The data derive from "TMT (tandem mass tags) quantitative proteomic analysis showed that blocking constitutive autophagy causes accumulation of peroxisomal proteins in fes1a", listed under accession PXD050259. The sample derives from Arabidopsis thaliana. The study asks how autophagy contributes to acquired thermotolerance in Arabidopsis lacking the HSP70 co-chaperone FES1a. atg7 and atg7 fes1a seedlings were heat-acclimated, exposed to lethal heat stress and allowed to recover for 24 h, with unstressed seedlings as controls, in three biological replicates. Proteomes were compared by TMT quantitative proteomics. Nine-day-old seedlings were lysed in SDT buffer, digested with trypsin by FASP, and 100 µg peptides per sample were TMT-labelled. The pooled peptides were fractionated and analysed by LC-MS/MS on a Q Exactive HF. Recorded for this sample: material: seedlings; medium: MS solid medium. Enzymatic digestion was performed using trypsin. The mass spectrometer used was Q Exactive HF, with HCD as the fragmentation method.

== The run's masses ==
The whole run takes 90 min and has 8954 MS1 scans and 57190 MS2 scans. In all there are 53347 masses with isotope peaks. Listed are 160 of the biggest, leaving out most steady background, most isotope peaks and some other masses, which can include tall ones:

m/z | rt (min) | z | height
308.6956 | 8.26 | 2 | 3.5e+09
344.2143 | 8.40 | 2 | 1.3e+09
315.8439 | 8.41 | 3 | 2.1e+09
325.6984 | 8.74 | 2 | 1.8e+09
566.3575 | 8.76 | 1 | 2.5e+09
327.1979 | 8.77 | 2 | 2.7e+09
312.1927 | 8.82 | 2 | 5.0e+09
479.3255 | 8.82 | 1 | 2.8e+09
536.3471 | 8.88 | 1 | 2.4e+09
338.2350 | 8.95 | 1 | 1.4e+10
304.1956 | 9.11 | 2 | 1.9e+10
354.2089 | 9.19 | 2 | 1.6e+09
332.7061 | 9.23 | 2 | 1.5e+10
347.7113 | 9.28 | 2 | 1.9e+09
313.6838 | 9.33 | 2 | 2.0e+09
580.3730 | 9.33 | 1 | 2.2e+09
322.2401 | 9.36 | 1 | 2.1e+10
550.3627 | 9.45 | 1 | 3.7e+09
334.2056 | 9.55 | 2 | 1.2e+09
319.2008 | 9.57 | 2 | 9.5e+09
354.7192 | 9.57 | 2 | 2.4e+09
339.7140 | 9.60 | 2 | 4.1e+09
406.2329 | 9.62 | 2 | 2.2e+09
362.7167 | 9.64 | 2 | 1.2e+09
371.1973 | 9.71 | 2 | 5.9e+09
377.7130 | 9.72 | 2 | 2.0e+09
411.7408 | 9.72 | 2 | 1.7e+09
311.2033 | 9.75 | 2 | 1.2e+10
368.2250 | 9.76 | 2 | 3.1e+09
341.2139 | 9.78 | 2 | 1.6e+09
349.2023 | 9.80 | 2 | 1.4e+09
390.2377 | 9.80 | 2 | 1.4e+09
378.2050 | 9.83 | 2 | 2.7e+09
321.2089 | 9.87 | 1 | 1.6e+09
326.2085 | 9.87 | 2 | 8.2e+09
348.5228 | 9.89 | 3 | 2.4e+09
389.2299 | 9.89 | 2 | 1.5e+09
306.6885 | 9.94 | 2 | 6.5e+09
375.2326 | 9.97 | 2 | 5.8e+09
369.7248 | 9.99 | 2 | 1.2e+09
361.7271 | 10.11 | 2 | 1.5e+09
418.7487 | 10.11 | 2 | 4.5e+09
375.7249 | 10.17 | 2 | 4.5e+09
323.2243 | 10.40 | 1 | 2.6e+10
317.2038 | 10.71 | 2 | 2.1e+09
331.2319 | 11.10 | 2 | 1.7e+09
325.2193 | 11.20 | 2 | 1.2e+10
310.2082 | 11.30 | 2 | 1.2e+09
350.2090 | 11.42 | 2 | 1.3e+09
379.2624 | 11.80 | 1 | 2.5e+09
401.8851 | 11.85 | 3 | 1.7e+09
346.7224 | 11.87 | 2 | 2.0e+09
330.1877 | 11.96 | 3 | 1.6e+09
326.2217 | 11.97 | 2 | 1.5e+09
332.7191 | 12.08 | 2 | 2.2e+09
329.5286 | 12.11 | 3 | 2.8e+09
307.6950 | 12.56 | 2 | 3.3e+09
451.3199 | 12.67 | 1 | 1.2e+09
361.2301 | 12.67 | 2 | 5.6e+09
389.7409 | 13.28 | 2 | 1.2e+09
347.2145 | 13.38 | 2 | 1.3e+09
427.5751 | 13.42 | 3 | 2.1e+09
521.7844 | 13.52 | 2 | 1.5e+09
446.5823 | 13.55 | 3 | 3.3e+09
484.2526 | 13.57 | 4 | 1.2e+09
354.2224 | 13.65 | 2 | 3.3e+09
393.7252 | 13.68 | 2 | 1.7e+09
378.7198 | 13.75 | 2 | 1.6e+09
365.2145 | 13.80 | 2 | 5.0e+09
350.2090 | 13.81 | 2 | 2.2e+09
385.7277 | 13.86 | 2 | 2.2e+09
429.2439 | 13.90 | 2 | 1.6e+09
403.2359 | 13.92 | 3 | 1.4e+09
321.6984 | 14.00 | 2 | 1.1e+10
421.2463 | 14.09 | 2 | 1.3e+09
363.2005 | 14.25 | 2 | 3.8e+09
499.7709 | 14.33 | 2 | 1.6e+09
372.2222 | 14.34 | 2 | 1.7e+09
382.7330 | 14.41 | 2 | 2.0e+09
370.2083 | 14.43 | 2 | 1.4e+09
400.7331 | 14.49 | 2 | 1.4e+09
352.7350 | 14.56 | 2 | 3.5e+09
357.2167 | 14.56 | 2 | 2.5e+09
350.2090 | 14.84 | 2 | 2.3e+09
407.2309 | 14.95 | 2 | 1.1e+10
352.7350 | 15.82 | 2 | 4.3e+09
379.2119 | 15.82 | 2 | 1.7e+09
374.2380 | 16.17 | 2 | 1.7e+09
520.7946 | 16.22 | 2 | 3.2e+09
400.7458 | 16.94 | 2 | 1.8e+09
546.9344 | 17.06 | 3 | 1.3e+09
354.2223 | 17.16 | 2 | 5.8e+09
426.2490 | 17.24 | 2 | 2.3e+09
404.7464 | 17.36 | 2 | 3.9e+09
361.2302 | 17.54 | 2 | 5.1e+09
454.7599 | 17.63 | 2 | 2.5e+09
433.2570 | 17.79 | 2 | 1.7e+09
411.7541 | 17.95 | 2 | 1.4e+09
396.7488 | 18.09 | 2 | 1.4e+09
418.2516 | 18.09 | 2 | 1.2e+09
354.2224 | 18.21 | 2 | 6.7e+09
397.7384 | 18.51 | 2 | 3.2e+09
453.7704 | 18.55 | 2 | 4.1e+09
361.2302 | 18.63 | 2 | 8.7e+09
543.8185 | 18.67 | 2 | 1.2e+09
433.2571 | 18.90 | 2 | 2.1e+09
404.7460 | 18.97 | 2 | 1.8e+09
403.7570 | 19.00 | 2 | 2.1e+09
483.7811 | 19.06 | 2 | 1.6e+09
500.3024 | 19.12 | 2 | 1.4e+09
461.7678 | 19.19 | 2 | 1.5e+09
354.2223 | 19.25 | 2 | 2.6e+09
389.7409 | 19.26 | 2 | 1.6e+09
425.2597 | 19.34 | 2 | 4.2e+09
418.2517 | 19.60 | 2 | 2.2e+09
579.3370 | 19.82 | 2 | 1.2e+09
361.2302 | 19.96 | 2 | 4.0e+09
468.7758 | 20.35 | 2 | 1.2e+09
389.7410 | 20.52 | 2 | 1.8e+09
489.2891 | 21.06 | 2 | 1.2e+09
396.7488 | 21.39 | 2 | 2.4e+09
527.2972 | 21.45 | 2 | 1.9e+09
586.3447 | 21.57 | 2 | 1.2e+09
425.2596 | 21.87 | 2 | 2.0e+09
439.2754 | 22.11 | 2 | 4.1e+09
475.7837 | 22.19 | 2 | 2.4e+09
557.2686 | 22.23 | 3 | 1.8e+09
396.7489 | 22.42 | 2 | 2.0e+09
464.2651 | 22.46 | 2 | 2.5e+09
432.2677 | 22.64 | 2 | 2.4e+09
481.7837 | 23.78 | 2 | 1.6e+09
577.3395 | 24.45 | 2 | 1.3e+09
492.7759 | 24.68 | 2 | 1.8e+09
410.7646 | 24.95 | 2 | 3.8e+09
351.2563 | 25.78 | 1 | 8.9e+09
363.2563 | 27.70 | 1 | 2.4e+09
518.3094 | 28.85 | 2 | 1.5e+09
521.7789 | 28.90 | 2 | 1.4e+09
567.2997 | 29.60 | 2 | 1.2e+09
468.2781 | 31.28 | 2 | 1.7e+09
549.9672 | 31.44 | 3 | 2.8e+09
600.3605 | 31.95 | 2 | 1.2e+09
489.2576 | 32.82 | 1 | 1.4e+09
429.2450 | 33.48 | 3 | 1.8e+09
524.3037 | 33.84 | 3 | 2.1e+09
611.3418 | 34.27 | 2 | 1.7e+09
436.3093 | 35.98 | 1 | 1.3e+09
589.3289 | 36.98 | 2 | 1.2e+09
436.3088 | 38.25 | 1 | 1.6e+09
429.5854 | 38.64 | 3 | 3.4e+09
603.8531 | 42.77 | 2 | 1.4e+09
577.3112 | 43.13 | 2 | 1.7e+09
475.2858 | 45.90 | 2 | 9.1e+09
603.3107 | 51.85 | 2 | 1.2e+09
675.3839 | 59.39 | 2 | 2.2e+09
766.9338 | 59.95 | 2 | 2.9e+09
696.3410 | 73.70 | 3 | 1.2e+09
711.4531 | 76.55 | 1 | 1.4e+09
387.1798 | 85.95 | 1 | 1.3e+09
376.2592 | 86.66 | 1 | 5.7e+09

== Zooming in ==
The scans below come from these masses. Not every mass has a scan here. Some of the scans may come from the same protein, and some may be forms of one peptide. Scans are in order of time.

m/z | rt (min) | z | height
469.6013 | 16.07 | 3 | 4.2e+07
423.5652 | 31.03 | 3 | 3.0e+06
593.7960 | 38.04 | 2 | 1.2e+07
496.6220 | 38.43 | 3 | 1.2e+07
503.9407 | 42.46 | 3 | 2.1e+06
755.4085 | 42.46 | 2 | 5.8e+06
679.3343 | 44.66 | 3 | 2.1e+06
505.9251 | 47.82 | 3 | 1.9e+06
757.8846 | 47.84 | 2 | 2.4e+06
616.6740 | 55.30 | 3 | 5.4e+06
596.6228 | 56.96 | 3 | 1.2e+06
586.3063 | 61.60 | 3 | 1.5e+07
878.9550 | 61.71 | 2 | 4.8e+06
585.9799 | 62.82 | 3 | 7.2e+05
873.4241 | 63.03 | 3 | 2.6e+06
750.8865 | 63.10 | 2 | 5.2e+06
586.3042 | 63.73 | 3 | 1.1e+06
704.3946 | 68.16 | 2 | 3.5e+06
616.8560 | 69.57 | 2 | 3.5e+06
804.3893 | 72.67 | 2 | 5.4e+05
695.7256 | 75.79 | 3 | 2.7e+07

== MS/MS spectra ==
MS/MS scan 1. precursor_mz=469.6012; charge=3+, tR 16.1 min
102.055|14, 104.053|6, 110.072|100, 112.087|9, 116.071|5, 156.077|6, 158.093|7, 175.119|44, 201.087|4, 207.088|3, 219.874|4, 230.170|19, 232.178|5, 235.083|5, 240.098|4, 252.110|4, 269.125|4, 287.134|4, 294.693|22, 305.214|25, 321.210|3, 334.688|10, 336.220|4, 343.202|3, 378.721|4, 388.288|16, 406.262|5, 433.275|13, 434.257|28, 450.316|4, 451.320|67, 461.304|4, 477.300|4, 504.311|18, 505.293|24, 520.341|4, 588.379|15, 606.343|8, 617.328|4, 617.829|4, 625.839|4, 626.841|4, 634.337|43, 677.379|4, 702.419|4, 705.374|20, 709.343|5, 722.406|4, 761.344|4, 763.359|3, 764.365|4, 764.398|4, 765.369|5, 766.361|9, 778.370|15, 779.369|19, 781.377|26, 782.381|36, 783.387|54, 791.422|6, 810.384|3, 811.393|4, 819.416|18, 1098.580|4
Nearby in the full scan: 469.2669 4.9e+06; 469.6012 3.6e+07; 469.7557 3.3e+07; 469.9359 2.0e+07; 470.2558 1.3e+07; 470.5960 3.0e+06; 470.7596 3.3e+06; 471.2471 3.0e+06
Assignments:
  451.320 y1 +K[TMTpro]
  588.379 y2 +H
  294.693 y2^2
  702.419 y3 +N
  434.257 b1 +[TMTpro]-E
  505.293 b2 +A
  634.337 b3 +E
  705.374 b4 +A
  819.416 b5 +N
  343.202 y3-NH3^2
  378.721 y4-NH3^2
  406.262 a1
  477.300 a2
  606.343 a3
  677.379 a4
  791.422 a5
  201.087 internal AE
  252.110 internal NH
  102.055 imm. E
  110.072 imm. H
  305.214 whole tag
Candidate peptides:
1. [TMTpro]-EAEANHK[TMTpro] [almost certain, 99%]
From: Large ribosomal subunit protein uL30m (At5g55140, A0A178U792)

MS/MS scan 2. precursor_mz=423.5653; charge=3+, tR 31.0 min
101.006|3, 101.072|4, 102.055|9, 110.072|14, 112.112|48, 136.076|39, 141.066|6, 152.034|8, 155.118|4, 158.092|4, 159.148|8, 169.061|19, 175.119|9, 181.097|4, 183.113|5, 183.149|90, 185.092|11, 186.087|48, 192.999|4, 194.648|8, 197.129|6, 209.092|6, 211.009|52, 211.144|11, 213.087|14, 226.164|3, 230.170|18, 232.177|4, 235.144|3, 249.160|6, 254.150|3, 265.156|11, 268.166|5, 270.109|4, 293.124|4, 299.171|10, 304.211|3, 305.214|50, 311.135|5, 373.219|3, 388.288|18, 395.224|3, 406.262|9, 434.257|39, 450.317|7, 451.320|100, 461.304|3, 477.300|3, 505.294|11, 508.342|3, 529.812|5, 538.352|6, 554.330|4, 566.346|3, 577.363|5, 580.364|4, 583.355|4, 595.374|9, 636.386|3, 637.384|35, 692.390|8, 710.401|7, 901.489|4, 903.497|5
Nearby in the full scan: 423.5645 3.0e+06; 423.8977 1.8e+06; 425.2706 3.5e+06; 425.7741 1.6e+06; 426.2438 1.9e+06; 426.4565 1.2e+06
Assignments:
  451.320 y1 +K[TMTpro]
  226.164 y1^2
  538.352 y2 +S
  595.374 y3 +G
  710.401 y4 +D
  186.087 b2 +GQ
  299.171 b3 +I
  577.363 y3-H2O
  692.390 y4-H2O
  395.224 y5-H2O^2
  169.061 b2-NH3
  158.092 a2
  270.109 internal PDG
  101.072 imm. Q
  136.076 imm. Y
  305.214 whole tag
Candidate peptides:
1. GQIYPDGSK[TMTpro] [almost certain, 99%]
From: Cytochrome f (petA, P56771)

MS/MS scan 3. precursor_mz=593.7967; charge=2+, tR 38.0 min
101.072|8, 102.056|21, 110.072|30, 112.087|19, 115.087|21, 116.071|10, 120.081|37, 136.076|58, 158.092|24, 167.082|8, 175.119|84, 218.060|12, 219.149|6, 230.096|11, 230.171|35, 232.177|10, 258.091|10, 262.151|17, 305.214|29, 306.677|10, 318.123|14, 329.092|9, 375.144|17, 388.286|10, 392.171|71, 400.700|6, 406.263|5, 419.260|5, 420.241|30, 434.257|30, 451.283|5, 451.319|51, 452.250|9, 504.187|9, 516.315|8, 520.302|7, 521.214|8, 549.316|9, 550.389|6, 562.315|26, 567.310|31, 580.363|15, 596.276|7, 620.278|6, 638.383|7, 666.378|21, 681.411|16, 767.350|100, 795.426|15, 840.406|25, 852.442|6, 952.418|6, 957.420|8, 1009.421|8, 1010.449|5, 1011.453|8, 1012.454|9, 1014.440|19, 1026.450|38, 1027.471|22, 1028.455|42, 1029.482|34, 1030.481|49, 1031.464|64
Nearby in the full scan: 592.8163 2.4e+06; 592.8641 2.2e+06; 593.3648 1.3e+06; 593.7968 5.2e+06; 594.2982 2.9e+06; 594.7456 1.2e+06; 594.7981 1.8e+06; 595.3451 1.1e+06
Assignments:
  175.119 y1 +R
  392.171 y3 +GC[Carbamidomethyl]
  521.214 y4 +E
  620.278 y5 +V
  767.350 y6 +F
  420.241 b1 +[TMTpro]-D
  567.310 b2 +F
  666.378 b3 +V
  795.426 b4 +E
  852.442 b5 +G
  158.092 y1-NH3
  318.123 y2-NH3
  375.144 y3-NH3
  504.187 y4-NH3
  638.383 a3
  102.056 imm. E
  112.087 imm. R-NH3
  120.081 imm. F
  305.214 whole tag
Candidate peptides:
1. [TMTpro]-DFVEGC[Carbamidomethyl]R [almost certain, 99%]
From: 3-hydroxyisobutyryl-CoA hydrolase 1 (CHY1, Q9LKJ1) (or a close relative)

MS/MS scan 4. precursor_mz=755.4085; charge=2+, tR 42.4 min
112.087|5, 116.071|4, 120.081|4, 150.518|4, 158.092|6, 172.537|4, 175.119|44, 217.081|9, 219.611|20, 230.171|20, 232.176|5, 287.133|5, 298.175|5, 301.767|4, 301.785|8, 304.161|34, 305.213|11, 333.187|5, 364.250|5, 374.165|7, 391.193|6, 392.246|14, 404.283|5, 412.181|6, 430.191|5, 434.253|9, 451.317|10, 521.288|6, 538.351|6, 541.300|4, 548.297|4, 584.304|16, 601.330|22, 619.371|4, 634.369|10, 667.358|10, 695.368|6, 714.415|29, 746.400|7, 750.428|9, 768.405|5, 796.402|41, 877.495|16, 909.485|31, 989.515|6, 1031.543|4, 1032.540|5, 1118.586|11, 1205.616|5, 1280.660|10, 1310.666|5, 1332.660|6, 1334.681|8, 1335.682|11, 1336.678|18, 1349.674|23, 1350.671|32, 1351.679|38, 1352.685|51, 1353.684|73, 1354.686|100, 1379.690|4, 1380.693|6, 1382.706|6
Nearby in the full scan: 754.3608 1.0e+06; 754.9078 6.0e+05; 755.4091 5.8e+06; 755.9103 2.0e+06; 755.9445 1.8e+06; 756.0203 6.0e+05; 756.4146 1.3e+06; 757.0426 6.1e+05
Assignments:
  175.119 y1 +R
  304.161 y2 +E
  391.193 y3 +S
  601.330 y5 +PL
  714.415 y6 +L
  1031.543 y9 +TSE
  392.246 b1 +[TMTpro]-S
  667.358 b4 +STS
  796.402 b5 +E
  909.485 b6 +L
  158.092 y1-NH3
  287.133 y2-NH3
  374.165 y3-NH3
  584.304 y5-NH3
  364.250 a1
  768.405 a5
  746.400 precursor-H2O^2
  298.175 internal PLS
  112.087 imm. R-NH3
  305.213 whole tag
  1032.540 y9 M+1
Candidate peptides:
1. [TMTpro]-SSTSELPLSER [almost certain, 99%]
From: Conserved oligomeric Golgi complex subunit 6 (COG6, Q6NMI3)

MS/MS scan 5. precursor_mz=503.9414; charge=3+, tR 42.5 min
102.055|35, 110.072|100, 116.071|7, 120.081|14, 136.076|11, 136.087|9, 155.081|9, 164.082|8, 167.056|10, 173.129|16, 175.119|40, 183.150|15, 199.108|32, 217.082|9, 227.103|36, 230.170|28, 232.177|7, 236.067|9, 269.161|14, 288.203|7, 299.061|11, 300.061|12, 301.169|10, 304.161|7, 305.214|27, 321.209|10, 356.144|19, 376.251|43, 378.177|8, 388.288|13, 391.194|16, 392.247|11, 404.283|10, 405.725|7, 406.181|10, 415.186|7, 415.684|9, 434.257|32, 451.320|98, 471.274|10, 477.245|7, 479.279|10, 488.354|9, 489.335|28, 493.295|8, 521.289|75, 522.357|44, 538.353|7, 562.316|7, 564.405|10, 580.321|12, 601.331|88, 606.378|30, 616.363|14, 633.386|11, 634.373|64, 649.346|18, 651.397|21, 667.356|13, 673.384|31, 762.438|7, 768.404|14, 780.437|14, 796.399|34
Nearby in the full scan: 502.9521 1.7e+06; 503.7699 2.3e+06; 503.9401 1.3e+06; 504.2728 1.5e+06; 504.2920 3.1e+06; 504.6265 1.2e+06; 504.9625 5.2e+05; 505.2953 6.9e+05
The same neutral mass as scan 4, at another charge and at about the same time. The peaks in common include that scan's b1, b4, b5, y1, y2, y3 and y5.
Assignments:
  175.119 y1 +R
  304.161 y2 +E
  391.194 y3 +S
  601.331 y5 +PL
  301.169 y5^2
  392.247 b1 +[TMTpro]-S
  479.279 b2 +S
  580.321 b3 +T
  667.356 b4 +S
  796.399 b5 +E
  562.316 b3-H2O
  649.346 b4-H2O
  768.404 a5
  102.055 imm. E
  305.214 whole tag
Candidate peptides:
1. [TMTpro]-SSTSELPLSER [almost certain, 99%]
From: Conserved oligomeric Golgi complex subunit 6 (COG6, Q6NMI3)

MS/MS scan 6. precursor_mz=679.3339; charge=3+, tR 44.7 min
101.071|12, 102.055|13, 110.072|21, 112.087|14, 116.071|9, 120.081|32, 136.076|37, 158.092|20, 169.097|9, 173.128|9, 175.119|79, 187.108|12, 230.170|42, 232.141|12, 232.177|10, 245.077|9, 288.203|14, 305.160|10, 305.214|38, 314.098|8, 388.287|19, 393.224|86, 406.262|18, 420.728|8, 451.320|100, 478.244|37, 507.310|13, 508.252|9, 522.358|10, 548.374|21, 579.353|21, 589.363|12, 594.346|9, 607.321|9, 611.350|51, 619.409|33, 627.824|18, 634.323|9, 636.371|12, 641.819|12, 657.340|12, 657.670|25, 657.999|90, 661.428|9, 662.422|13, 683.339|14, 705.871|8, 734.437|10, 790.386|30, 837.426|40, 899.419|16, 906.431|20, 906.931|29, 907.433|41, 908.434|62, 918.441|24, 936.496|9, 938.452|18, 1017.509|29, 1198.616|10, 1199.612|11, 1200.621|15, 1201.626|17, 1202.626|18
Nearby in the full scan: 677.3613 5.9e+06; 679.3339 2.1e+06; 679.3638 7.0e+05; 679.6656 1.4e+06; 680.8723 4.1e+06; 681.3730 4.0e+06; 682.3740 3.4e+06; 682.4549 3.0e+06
Assignments:
  175.119 y1 +R
  393.224 y3 +AF
  508.252 y4 +D
  607.321 y5 +V
  406.262 b1 +[TMTpro]-T
  420.728 b4^2 +YRD
  478.244 b5^2 +D
  641.819 b9^2
  158.092 y1-NH3
  305.160 y2-NH3
  918.441 y9-CH4SO
  1017.509 y10-CH4SO
  938.452 b5-NH3
  657.999 precursor-CH4SO^3
  112.087 imm. R-NH3
  120.081 imm. F
  136.076 imm. Y
  305.214 whole tag
Candidate peptides:
1. [TMTpro]-TYRDDVGGNM[Oxidation]VDAFR [almost certain, 99%]
From: AP-2 complex subunit mu (AP2M, O23140)

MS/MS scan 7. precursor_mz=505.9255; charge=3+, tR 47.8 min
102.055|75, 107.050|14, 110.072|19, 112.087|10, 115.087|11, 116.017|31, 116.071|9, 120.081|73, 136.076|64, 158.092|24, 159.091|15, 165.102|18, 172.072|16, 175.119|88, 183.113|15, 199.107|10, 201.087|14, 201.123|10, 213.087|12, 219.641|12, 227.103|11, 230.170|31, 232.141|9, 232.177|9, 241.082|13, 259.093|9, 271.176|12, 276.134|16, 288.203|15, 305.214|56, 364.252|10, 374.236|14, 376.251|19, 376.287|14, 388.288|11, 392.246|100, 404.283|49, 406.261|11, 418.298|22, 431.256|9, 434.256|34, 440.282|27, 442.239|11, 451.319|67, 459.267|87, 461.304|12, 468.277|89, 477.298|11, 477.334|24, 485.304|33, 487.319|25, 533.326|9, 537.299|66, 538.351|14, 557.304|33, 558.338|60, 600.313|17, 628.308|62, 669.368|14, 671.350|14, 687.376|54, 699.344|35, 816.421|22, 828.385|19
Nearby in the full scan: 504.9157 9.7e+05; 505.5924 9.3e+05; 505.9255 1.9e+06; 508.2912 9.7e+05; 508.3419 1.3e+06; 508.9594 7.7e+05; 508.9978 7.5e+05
Assignments:
  175.119 y1 +R
  288.203 y2 +L
  459.267 y4 +GN
  558.338 y5 +V
  687.376 y6 +E
  816.421 y7 +E
  468.277 b1 +[TMTpro]-Y
  628.308 b2 +C[Carbamidomethyl]
  699.344 b3 +A
  828.385 b4 +E
  158.092 y1-NH3
  271.176 y2-NH3
  442.239 y4-NH3
  669.368 y6-H2O
  440.282 a1
  600.313 a2
  671.350 a3
  102.055 imm. E
  112.087 imm. R-NH3
  136.076 imm. Y
  305.214 whole tag
Candidate peptides:
1. [TMTpro]-YC[Carbamidomethyl]AEEVGNLR isolated at M+1 [almost certain, 99%]
From: Conserved oligomeric Golgi complex subunit 6 (COG6, Q6NMI3)

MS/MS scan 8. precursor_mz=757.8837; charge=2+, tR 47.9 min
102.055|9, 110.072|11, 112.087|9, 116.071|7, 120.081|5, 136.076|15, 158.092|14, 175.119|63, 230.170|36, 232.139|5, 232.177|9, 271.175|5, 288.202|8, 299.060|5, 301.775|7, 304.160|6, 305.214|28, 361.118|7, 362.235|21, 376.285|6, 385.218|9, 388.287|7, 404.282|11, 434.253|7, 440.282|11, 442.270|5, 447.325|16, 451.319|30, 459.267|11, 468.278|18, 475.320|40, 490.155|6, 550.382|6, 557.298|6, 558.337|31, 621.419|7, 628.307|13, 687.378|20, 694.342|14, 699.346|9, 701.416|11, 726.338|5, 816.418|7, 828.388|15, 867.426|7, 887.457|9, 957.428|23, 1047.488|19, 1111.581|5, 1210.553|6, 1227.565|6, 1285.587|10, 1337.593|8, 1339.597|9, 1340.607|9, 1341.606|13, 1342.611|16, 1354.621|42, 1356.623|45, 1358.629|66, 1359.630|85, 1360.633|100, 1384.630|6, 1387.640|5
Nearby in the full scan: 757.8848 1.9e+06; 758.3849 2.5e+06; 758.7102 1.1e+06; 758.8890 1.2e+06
Assignments:
  175.119 y1 +R
  288.202 y2 +L
  459.267 y4 +GN
  558.337 y5 +V
  687.378 y6 +E
  816.418 y7 +E
  887.457 y8 +A
  1047.488 y9 +C[Carbamidomethyl]
  468.278 b1 +[TMTpro]-Y
  628.307 b2 +C[Carbamidomethyl]
  699.346 b3 +A
  828.388 b4 +E
  957.428 b5 +E
  1227.565 b8 +VGN
  158.092 y1-NH3
  271.175 y2-NH3
  385.218 y3-NH3
  440.282 a1
  361.118 internal C[Carbamidomethyl]AE
  102.055 imm. E
  112.087 imm. R-NH3
  136.076 imm. Y
  305.214 whole tag
Candidate peptides:
1. [TMTpro]-YC[Carbamidomethyl]AEEVGNLR [almost certain, 99%]
From: Conserved oligomeric Golgi complex subunit 6 (COG6, Q6NMI3)

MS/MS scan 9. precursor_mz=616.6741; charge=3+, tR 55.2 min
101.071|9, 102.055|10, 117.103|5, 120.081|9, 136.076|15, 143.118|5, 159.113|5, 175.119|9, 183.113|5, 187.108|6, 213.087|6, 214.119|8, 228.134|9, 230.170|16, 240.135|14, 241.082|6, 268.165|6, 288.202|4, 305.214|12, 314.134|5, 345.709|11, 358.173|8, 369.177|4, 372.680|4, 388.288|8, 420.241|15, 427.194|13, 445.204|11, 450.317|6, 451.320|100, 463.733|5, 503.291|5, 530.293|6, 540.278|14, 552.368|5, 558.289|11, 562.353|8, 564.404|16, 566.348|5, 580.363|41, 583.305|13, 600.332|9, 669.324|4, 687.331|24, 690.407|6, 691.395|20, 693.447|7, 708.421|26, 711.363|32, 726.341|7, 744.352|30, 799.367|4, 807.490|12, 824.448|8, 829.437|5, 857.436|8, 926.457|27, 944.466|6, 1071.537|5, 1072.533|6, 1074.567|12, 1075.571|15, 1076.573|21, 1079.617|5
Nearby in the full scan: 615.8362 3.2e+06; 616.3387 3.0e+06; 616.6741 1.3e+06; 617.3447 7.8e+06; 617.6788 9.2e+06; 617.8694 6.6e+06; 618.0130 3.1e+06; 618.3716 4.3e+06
Assignments:
  451.320 y1 +K[TMTpro]
  564.404 y2 +I
  693.447 y3 +E
  420.241 b1 +[TMTpro]-D
  583.305 b2 +Y
  711.363 b3 +Q
  824.448 b4 +L
  101.071 imm. Q
  102.055 imm. E
  136.076 imm. Y
  305.214 whole tag
Candidate peptides:
1. [TMTpro]-DYQLSNEEIK[TMTpro] isolated at M+1 [almost certain, 98%]
From: Conserved oligomeric Golgi complex subunit 6 (COG6, Q6NMI3)

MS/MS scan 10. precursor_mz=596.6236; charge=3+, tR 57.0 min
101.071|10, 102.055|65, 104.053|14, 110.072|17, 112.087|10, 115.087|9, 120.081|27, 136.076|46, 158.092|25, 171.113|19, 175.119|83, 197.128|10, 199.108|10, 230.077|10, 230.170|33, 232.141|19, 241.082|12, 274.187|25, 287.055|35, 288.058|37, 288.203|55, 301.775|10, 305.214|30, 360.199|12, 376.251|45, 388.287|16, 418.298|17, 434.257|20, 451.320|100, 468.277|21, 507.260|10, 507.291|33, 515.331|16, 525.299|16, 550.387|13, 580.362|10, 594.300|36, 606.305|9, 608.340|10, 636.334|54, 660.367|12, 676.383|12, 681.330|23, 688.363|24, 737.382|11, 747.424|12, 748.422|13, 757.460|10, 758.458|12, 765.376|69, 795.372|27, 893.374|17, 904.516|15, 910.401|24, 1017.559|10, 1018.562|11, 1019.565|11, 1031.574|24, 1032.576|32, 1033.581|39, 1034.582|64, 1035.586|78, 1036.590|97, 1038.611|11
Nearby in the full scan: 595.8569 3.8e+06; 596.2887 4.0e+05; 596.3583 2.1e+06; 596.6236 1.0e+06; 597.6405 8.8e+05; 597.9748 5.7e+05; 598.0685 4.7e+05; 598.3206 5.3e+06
Assignments:
  175.119 y1 +R
  232.141 y2 +G
  360.199 y3 +Q
  594.300 y5 +SF
  681.330 y6 +S
  795.372 y7 +N
  910.401 y8 +D
  376.251 b1 +[TMTpro]-A
  507.291 b2 +M
  636.334 b3 +E
  765.376 b4 +E
  158.092 y1-NH3
  893.374 y8-NH3
  608.340 a3
  737.382 a4
  101.071 imm. Q
  102.055 imm. E
  104.053 imm. M
  112.087 imm. R-NH3
  120.081 imm. F
  305.214 whole tag
Candidate peptides:
1. [TMTpro]-AMEELDNSSFQGR [almost certain, 99%]
From: hypothetical protein (AT9943_LOCUS16103, A0A7G2F242)

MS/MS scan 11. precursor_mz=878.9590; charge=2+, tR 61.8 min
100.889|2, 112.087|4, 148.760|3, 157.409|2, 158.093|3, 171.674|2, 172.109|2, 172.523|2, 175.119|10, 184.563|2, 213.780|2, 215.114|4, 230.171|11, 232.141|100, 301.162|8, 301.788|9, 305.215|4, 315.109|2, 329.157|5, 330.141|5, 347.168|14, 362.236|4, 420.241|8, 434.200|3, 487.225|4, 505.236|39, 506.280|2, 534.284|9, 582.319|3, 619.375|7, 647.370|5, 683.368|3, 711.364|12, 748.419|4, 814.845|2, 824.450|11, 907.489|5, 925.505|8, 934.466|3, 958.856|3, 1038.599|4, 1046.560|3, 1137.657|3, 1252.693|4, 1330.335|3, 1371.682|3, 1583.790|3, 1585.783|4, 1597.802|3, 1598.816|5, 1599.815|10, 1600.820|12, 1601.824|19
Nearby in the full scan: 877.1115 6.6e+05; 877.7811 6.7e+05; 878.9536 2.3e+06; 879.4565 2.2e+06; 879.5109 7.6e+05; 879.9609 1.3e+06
Assignments:
  175.119 y1 +R
  232.141 y2 +G
  347.168 y3 +N[Deamidated]
  434.200 y4 +S
  505.236 y5 +A
  1046.560 y10
  362.236 b1 +[TMTpro]-G
  582.319 b3 +GY
  711.364 b4 +E
  824.450 b5 +I
  925.505 b6 +T
  1137.657 b8 +IV
  158.093 y1-NH3
  215.114 y2-NH3
  329.157 y3-H2O
  330.141 y3-NH3
  487.225 y5-H2O
  907.489 b6-H2O
  683.368 a4
  112.087 imm. R-NH3
  305.215 whole tag
Candidate peptides:
1. [TMTpro]-GGYEITIVDASN[Deamidated]GR [almost certain, 99%]
From: Cytochrome f (petA, P56771)

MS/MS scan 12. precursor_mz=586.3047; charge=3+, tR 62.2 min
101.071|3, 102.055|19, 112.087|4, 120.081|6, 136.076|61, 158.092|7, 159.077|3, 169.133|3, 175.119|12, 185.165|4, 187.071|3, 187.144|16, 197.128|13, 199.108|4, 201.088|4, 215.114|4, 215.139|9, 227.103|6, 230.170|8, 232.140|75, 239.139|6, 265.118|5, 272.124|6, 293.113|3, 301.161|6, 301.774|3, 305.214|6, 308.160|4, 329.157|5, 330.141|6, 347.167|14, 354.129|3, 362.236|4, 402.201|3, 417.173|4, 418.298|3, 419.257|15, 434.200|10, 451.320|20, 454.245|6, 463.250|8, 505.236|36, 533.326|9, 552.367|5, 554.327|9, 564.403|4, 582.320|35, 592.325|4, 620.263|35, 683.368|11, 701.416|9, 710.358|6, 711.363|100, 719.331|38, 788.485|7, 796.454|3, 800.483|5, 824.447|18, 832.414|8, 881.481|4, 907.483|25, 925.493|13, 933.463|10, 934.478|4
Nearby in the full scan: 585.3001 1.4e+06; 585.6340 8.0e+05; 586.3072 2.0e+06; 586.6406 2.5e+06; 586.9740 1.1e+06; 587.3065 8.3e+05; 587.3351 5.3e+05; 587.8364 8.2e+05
Same neutral mass as scan 11, in a different charge state and at about the same time. Recurring here: that scan's b4, b5, b6, y1, y2, y3, y4 and y5.
Assignments:
  175.119 y1 +R
  232.140 y2 +G
  347.167 y3 +N[Deamidated]
  434.200 y4 +S
  505.236 y5 +A
  620.263 y6 +D
  719.331 y7 +V
  832.414 y8 +I
  933.463 y9 +T
  362.236 b1 +[TMTpro]-G
  419.257 b2 +G
  582.320 b3 +Y
  711.363 b4 +E
  824.447 b5 +I
  925.493 b6 +T
  158.092 y1-NH3
  215.114 y2-NH3
  329.157 y3-H2O
  330.141 y3-NH3
  417.173 y4-NH3
  907.483 b6-H2O
  554.327 a3
  683.368 a4
  796.454 a5
  159.077 internal AS
  187.071 internal DA
  187.144 internal IT-CO
  197.128 internal IT-H2O
  215.139 internal IT
  265.118 internal YE-CO
  293.113 internal YE
  102.055 imm. E
  112.087 imm. R-NH3
  136.076 imm. Y
  305.214 whole tag
Candidate peptides:
1. [TMTpro]-GGYEITIVDASN[Deamidated]GR [almost certain, 99%]
From: Cytochrome f (petA, P56771)

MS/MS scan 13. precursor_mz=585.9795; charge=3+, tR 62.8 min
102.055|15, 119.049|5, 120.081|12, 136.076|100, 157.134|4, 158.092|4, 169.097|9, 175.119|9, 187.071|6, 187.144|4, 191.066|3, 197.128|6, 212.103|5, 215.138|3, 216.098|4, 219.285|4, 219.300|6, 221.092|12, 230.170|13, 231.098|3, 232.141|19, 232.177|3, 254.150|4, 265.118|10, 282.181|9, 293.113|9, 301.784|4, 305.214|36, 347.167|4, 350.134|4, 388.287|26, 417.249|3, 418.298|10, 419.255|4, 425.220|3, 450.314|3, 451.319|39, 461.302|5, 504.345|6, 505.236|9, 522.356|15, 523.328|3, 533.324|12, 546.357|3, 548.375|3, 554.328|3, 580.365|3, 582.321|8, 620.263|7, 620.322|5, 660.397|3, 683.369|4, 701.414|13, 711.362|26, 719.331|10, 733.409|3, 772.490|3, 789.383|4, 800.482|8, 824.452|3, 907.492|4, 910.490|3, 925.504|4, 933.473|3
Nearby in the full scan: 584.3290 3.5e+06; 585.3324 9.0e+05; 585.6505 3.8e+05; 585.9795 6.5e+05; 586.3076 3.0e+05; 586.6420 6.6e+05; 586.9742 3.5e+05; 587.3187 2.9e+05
Compared with scan 12, this peptide measures about 0.98 Da lighter. Recurring here: that scan's b2, b3, b4, b5, b6, y1 and y2.
Assignments:
  175.119 y1 +R
  232.141 y2 +G
  419.255 b2 +[TMTpro]-GG
  582.321 b3 +Y
  711.362 b4 +E
  824.452 b5 +I
  925.504 b6 +T
  158.092 y1-NH3
  907.492 b6-H2O
  554.328 a3
  683.369 a4
  350.134 internal GYE
  102.055 imm. E
  136.076 imm. Y
  305.214 whole tag
Candidate peptides:
1. [TMTpro]-GGYEITIVDASNGR [almost certain, 98%]
From: Cytochrome f (petA, P56771)

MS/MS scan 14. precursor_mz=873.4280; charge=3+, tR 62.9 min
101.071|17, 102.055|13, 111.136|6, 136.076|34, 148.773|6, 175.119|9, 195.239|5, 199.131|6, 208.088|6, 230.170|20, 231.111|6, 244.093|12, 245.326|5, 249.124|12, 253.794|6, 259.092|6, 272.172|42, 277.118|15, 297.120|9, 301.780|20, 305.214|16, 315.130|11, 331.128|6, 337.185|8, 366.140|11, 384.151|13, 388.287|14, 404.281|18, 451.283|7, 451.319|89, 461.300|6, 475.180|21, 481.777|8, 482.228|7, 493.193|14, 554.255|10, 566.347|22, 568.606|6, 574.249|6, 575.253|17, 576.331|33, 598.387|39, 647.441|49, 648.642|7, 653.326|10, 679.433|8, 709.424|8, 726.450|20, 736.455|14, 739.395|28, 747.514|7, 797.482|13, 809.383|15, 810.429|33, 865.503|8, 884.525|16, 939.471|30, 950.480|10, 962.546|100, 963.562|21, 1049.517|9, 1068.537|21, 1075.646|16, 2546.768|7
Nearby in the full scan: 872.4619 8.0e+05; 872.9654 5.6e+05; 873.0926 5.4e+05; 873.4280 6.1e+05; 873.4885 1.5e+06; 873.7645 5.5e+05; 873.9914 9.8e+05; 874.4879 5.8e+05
Assignments:
  451.319 y1 +K[TMTpro]
  598.387 y2 +F
  726.450 y3 +Q
  797.482 y4 +A
  884.525 y5 +S
  404.281 b1 +[TMTpro]-V
  461.300 b2 +G
  576.331 b3 +D
  739.395 b4 +Y
  810.429 b5 +A
  939.471 b6 +E
  709.424 y3-NH3
  493.193 internal YAEE
  101.071 imm. Q
  102.055 imm. E
  136.076 imm. Y
  305.214 whole tag
Candidate peptides:
1. [TMTpro]-VGDYAEESNEGDYSAQFK[TMTpro] isolated at M+1 [highly likely, 95%]
From: Probable proteasome inhibitor (At3g53970, Q9M330)

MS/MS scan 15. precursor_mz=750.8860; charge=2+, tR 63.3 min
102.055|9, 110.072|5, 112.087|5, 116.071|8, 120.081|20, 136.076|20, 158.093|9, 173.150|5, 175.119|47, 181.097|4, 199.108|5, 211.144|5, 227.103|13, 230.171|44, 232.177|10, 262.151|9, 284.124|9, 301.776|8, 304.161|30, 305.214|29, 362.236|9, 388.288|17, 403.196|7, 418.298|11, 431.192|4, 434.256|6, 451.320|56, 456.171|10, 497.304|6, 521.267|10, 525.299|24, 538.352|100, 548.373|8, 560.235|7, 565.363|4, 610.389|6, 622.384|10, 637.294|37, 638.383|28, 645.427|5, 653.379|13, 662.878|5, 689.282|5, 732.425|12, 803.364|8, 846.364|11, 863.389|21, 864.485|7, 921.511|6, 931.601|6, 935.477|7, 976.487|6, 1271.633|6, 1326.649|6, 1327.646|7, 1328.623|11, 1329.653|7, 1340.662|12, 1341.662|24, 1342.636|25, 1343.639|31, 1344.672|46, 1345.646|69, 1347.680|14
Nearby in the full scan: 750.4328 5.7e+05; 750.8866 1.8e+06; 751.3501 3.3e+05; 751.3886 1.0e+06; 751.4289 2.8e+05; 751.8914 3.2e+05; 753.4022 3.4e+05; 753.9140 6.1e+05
Assignments:
  175.119 y1 +R
  304.161 y2 +E
  637.294 y5 +GFE
  863.389 y7 +PE
  362.236 b1 +[TMTpro]-G
  525.299 b2 +Y
  638.383 b3 +L
  864.485 b5 +PE
  1326.649 b9
  158.093 y1-NH3
  846.364 y7-NH3
  497.304 a2
  610.389 a3
  284.124 internal PEG
  431.192 internal PEGF
  560.235 internal PEGFE
  689.282 internal PEGFEE
  102.055 imm. E
  112.087 imm. R-NH3
  120.081 imm. F
  136.076 imm. Y
  305.214 whole tag
  1327.646 b9 M+1
Candidate peptides:
1. [TMTpro]-GYLPEGFEER [almost certain, 99%]
From: UDP-glycosyltransferase 92A1 (UGT92A1, Q9LXV0)

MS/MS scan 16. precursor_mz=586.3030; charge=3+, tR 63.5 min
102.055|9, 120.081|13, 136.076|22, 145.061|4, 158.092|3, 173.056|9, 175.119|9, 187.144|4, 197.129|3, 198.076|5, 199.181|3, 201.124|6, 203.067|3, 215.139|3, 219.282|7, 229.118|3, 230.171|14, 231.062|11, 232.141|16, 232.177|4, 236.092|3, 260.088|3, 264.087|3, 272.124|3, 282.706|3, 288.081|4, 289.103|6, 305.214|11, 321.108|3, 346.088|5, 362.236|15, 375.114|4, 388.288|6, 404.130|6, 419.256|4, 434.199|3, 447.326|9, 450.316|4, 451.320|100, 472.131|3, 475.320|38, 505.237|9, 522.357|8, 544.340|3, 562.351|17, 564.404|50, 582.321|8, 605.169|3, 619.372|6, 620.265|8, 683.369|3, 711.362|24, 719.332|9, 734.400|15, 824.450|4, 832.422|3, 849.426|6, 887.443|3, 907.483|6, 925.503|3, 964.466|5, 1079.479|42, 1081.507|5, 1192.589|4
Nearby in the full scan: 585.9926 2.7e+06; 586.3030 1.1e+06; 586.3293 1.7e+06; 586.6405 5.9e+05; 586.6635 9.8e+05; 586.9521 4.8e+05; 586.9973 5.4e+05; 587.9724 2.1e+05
The same precursor as scan 12. The peaks in common include that scan's b6, y1, y2, y4, y5, y6, y7 and y8.
Assignments:
  175.119 y1 +R
  232.141 y2 +G
  434.199 y4 +SN[Deamidated]
  505.237 y5 +A
  620.265 y6 +D
  719.332 y7 +V
  832.422 y8 +I
  362.236 b1 +[TMTpro]-G
  419.256 b2 +G
  582.321 b3 +Y
  711.362 b4 +E
  824.450 b5 +I
  925.503 b6 +T
  158.092 y1-NH3
  907.483 b6-H2O
  683.369 a4
  260.088 internal SN[Deamidated]G
  102.055 imm. E
  136.076 imm. Y
  305.214 whole tag
Candidate peptides:
1. [TMTpro]-GGYEITIVDASN[Deamidated]GR [almost certain, 98%]
From: Cytochrome f (petA, P56771)

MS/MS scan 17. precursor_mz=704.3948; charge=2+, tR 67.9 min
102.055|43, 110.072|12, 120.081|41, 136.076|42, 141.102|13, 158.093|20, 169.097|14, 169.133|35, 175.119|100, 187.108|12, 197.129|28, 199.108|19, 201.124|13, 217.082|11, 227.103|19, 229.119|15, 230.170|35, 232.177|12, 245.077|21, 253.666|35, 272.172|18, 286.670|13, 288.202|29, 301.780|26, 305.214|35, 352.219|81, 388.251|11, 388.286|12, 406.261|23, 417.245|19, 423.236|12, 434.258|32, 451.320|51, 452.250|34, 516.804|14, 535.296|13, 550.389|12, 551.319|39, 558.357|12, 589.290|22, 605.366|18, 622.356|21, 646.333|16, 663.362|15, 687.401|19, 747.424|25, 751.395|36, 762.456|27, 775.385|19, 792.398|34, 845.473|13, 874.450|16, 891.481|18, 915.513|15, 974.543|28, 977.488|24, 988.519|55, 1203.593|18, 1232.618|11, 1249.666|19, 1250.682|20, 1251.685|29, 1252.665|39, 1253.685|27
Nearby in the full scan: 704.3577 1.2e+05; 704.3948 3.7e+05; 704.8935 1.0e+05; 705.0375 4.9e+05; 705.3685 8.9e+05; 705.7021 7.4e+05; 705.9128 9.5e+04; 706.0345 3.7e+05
Assignments:
  175.119 y1 +R
  762.456 y6
  974.543 y8 +PD
  434.258 b1 +[TMTpro]-E
  646.333 b3 +PD
  775.385 b4 +E
  874.450 b5 +V
  158.093 y1-NH3
  406.261 a1
  102.055 imm. E
  120.081 imm. F
  305.214 whole tag
Candidate peptides:
1. [TMTpro]-EPDEVVIFR [highly likely, 95%]
From: AMP deaminase (AMPD, O80452)

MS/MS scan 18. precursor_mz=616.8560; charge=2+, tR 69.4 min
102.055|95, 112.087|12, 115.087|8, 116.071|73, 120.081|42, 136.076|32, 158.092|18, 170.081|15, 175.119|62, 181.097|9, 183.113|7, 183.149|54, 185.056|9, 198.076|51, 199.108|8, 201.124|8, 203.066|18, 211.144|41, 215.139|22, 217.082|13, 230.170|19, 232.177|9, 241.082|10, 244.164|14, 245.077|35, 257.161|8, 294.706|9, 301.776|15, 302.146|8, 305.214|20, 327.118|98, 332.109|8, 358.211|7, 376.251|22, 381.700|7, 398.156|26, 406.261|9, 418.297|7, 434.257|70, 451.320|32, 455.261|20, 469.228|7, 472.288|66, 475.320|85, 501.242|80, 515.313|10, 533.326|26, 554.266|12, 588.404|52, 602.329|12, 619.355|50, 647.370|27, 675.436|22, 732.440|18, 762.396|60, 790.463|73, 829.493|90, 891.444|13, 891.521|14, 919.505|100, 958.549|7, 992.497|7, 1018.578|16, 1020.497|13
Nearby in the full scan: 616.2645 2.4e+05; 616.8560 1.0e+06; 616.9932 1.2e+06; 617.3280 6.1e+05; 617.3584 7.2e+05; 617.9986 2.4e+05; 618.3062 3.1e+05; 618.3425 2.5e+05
Assignments:
  116.071 y1 +P
  215.139 y2 +V
  376.251 b1 +[TMTpro]-A
  475.320 b2 +V
  588.404 b3 +I
  675.436 b4 +S
  790.463 b5 +D
  919.505 b6 +E
  1018.578 b7 +V
  332.109 internal SDE
  102.055 imm. E
  305.214 whole tag
Candidate peptides:
1. [TMTpro]-AVISDEVVP [almost certain, 98%]
From: AMP deaminase (AMPD, O80452)
Likely also present: [TMTpro]-EVNDEEPLFPTVR (3+, m/z 616.99): y1 175.119, y4 472.288, b2 533.326, y5 619.355, b3 647.370, y6 732.440, b4 762.396, y7 829.493

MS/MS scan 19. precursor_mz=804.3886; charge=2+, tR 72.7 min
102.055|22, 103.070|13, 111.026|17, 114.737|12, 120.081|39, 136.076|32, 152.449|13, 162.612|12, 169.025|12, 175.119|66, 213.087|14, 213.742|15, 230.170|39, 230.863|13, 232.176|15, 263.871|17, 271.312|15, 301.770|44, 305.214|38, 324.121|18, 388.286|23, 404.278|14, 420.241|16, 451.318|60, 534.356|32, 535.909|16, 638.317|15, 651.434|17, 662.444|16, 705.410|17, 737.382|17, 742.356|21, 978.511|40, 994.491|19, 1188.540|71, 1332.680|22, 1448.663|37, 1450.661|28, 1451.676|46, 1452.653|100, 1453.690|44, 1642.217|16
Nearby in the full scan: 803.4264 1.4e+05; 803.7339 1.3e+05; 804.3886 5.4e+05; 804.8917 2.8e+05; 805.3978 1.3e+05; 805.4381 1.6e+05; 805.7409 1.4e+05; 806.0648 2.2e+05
Assignments:
  175.119 y1 +R
  742.356 y5
  1188.540 y9
  420.241 b1 +[TMTpro]-D
  638.317 b3 +SM
  737.382 b4 +V
  994.491 b6 +EQ
  102.055 imm. E
  120.081 imm. F
  136.076 imm. Y
  305.214 whole tag
Candidate peptides:
1. [TMTpro]-DSMVEQYFER [highly likely, 85%]
From: 3-hydroxyisobutyryl-CoA hydrolase 1 (CHY1, Q9LKJ1)

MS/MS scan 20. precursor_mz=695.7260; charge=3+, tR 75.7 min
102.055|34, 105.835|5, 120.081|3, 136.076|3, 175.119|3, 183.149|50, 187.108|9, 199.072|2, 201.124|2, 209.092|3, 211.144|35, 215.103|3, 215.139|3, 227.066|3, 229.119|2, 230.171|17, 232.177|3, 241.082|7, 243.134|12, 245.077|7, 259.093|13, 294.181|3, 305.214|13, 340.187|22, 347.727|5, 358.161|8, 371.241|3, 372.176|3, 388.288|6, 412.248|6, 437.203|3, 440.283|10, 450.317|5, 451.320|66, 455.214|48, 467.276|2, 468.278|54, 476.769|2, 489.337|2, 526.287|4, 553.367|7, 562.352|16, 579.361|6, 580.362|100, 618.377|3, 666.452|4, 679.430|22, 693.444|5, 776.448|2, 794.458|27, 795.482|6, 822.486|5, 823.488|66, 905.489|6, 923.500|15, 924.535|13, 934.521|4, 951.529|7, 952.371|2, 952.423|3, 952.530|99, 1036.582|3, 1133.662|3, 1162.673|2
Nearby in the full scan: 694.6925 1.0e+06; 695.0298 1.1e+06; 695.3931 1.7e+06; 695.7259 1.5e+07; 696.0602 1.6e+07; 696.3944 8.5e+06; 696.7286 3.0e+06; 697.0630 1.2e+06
Assignments:
  451.320 y1 +K[TMTpro]
  580.362 y2 +E
  679.430 y3 +V
  794.458 y4 +D
  923.500 y5 +E
  1036.582 y6 +L
  468.278 b1 +[TMTpro]-Y
  823.488 b4 +IIE
  952.530 b5 +E
  1162.673 b7 +PL
  562.352 y2-H2O
  776.448 y4-H2O
  905.489 y5-H2O
  934.521 b5-H2O
  440.283 a1
  553.367 a2
  666.452 a3
  924.535 a5
  183.149 internal PL-CO
  187.108 internal DV-CO
  201.124 internal VE-CO
  211.144 internal PL
  215.103 internal DV
  215.139 internal IE-CO
  227.066 internal ED-H2O
  229.119 internal VE
  241.082 internal EE-H2O
  243.134 internal IE
  245.077 internal ED
  259.093 internal EE
  340.187 internal EPL
  358.161 internal LED
  372.176 internal IEE
  455.214 internal PLED
  102.055 imm. E
  136.076 imm. Y
  305.214 whole tag
Candidate peptides:
1. [TMTpro]-YIIEEPLEDVEK[TMTpro] [almost certain, 99%]
From: SIT4 phosphatase-associated family protein (At1g30470, F4I6B2)

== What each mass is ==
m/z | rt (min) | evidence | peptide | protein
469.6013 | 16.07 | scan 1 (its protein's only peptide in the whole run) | [TMTpro]-EAEANHK[TMTpro] | Large ribosomal subunit protein uL30m (A0A178U792) (rests on one peptide)
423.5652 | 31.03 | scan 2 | GQIYPDGSK[TMTpro] | petA
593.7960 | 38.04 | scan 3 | [TMTpro]-DFVEGC[Carbamidomethyl]R | CHY1 (or a close relative)
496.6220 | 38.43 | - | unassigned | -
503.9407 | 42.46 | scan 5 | [TMTpro]-SSTSELPLSER | COG6
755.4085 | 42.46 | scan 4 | [TMTpro]-SSTSELPLSER | COG6
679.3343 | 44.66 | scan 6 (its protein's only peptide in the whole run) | [TMTpro]-TYRDDVGGNM[Oxidation]VDAFR | AP2M (rests on one peptide)
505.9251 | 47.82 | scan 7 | [TMTpro]-YC[Carbamidomethyl]AEEVGNLR isolated at M+1 | COG6
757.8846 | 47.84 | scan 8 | [TMTpro]-YC[Carbamidomethyl]AEEVGNLR | COG6
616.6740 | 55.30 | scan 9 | [TMTpro]-DYQLSNEEIK[TMTpro] isolated at M+1 | COG6
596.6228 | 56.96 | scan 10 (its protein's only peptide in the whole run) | [TMTpro]-AMEELDNSSFQGR | hypothetical protein (A0A7G2F242) (rests on one peptide)
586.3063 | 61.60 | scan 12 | [TMTpro]-GGYEITIVDASN[Deamidated]GR | petA
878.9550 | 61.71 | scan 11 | [TMTpro]-GGYEITIVDASN[Deamidated]GR | petA
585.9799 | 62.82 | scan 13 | [TMTpro]-GGYEITIVDASNGR | petA
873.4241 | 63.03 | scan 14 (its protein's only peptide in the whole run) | [TMTpro]-VGDYAEESNEGDYSAQFK[TMTpro] isolated at M+1 | At3g53970 (rests on one peptide)
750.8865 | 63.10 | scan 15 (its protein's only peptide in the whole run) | [TMTpro]-GYLPEGFEER | UGT92A1 (rests on one peptide)
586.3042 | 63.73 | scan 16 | [TMTpro]-GGYEITIVDASN[Deamidated]GR | petA
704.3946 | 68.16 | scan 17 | [TMTpro]-EPDEVVIFR | AMPD
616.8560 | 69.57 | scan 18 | [TMTpro]-AVISDEVVP | AMPD
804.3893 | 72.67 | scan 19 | [TMTpro]-DSMVEQYFER | CHY1
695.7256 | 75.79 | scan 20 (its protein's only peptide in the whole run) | [TMTpro]-YIIEEPLEDVEK[TMTpro] | SIT4 phosphatase-associated family protein (F4I6B2) (rests on one peptide)

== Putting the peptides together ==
- Scans 2, 11, 12, 13 and 16: 2 peptides of Cytochrome f (petA, P56771). These scans cover residues 192-200 and 223-236 of its 320 residues.
- Scans 3 and 19: 2 peptides of 3-hydroxyisobutyryl-CoA hydrolase 1 (CHY1, Q9LKJ1). These scans cover residues 318-324 and 346-355 of its 378 residues. 1 of the peptides could also come from a close relative.
- Scans 4, 5, 7, 8 and 9: 3 peptides of Conserved oligomeric Golgi complex subunit 6 (COG6, Q6NMI3). These scans cover residues 134-143, 237-246 and 583-593 of its 680 residues.
- Scans 17 and 18: 2 peptides of AMP deaminase (AMPD, O80452). These scans cover residues 414-422 and 831-839 of its 839 residues.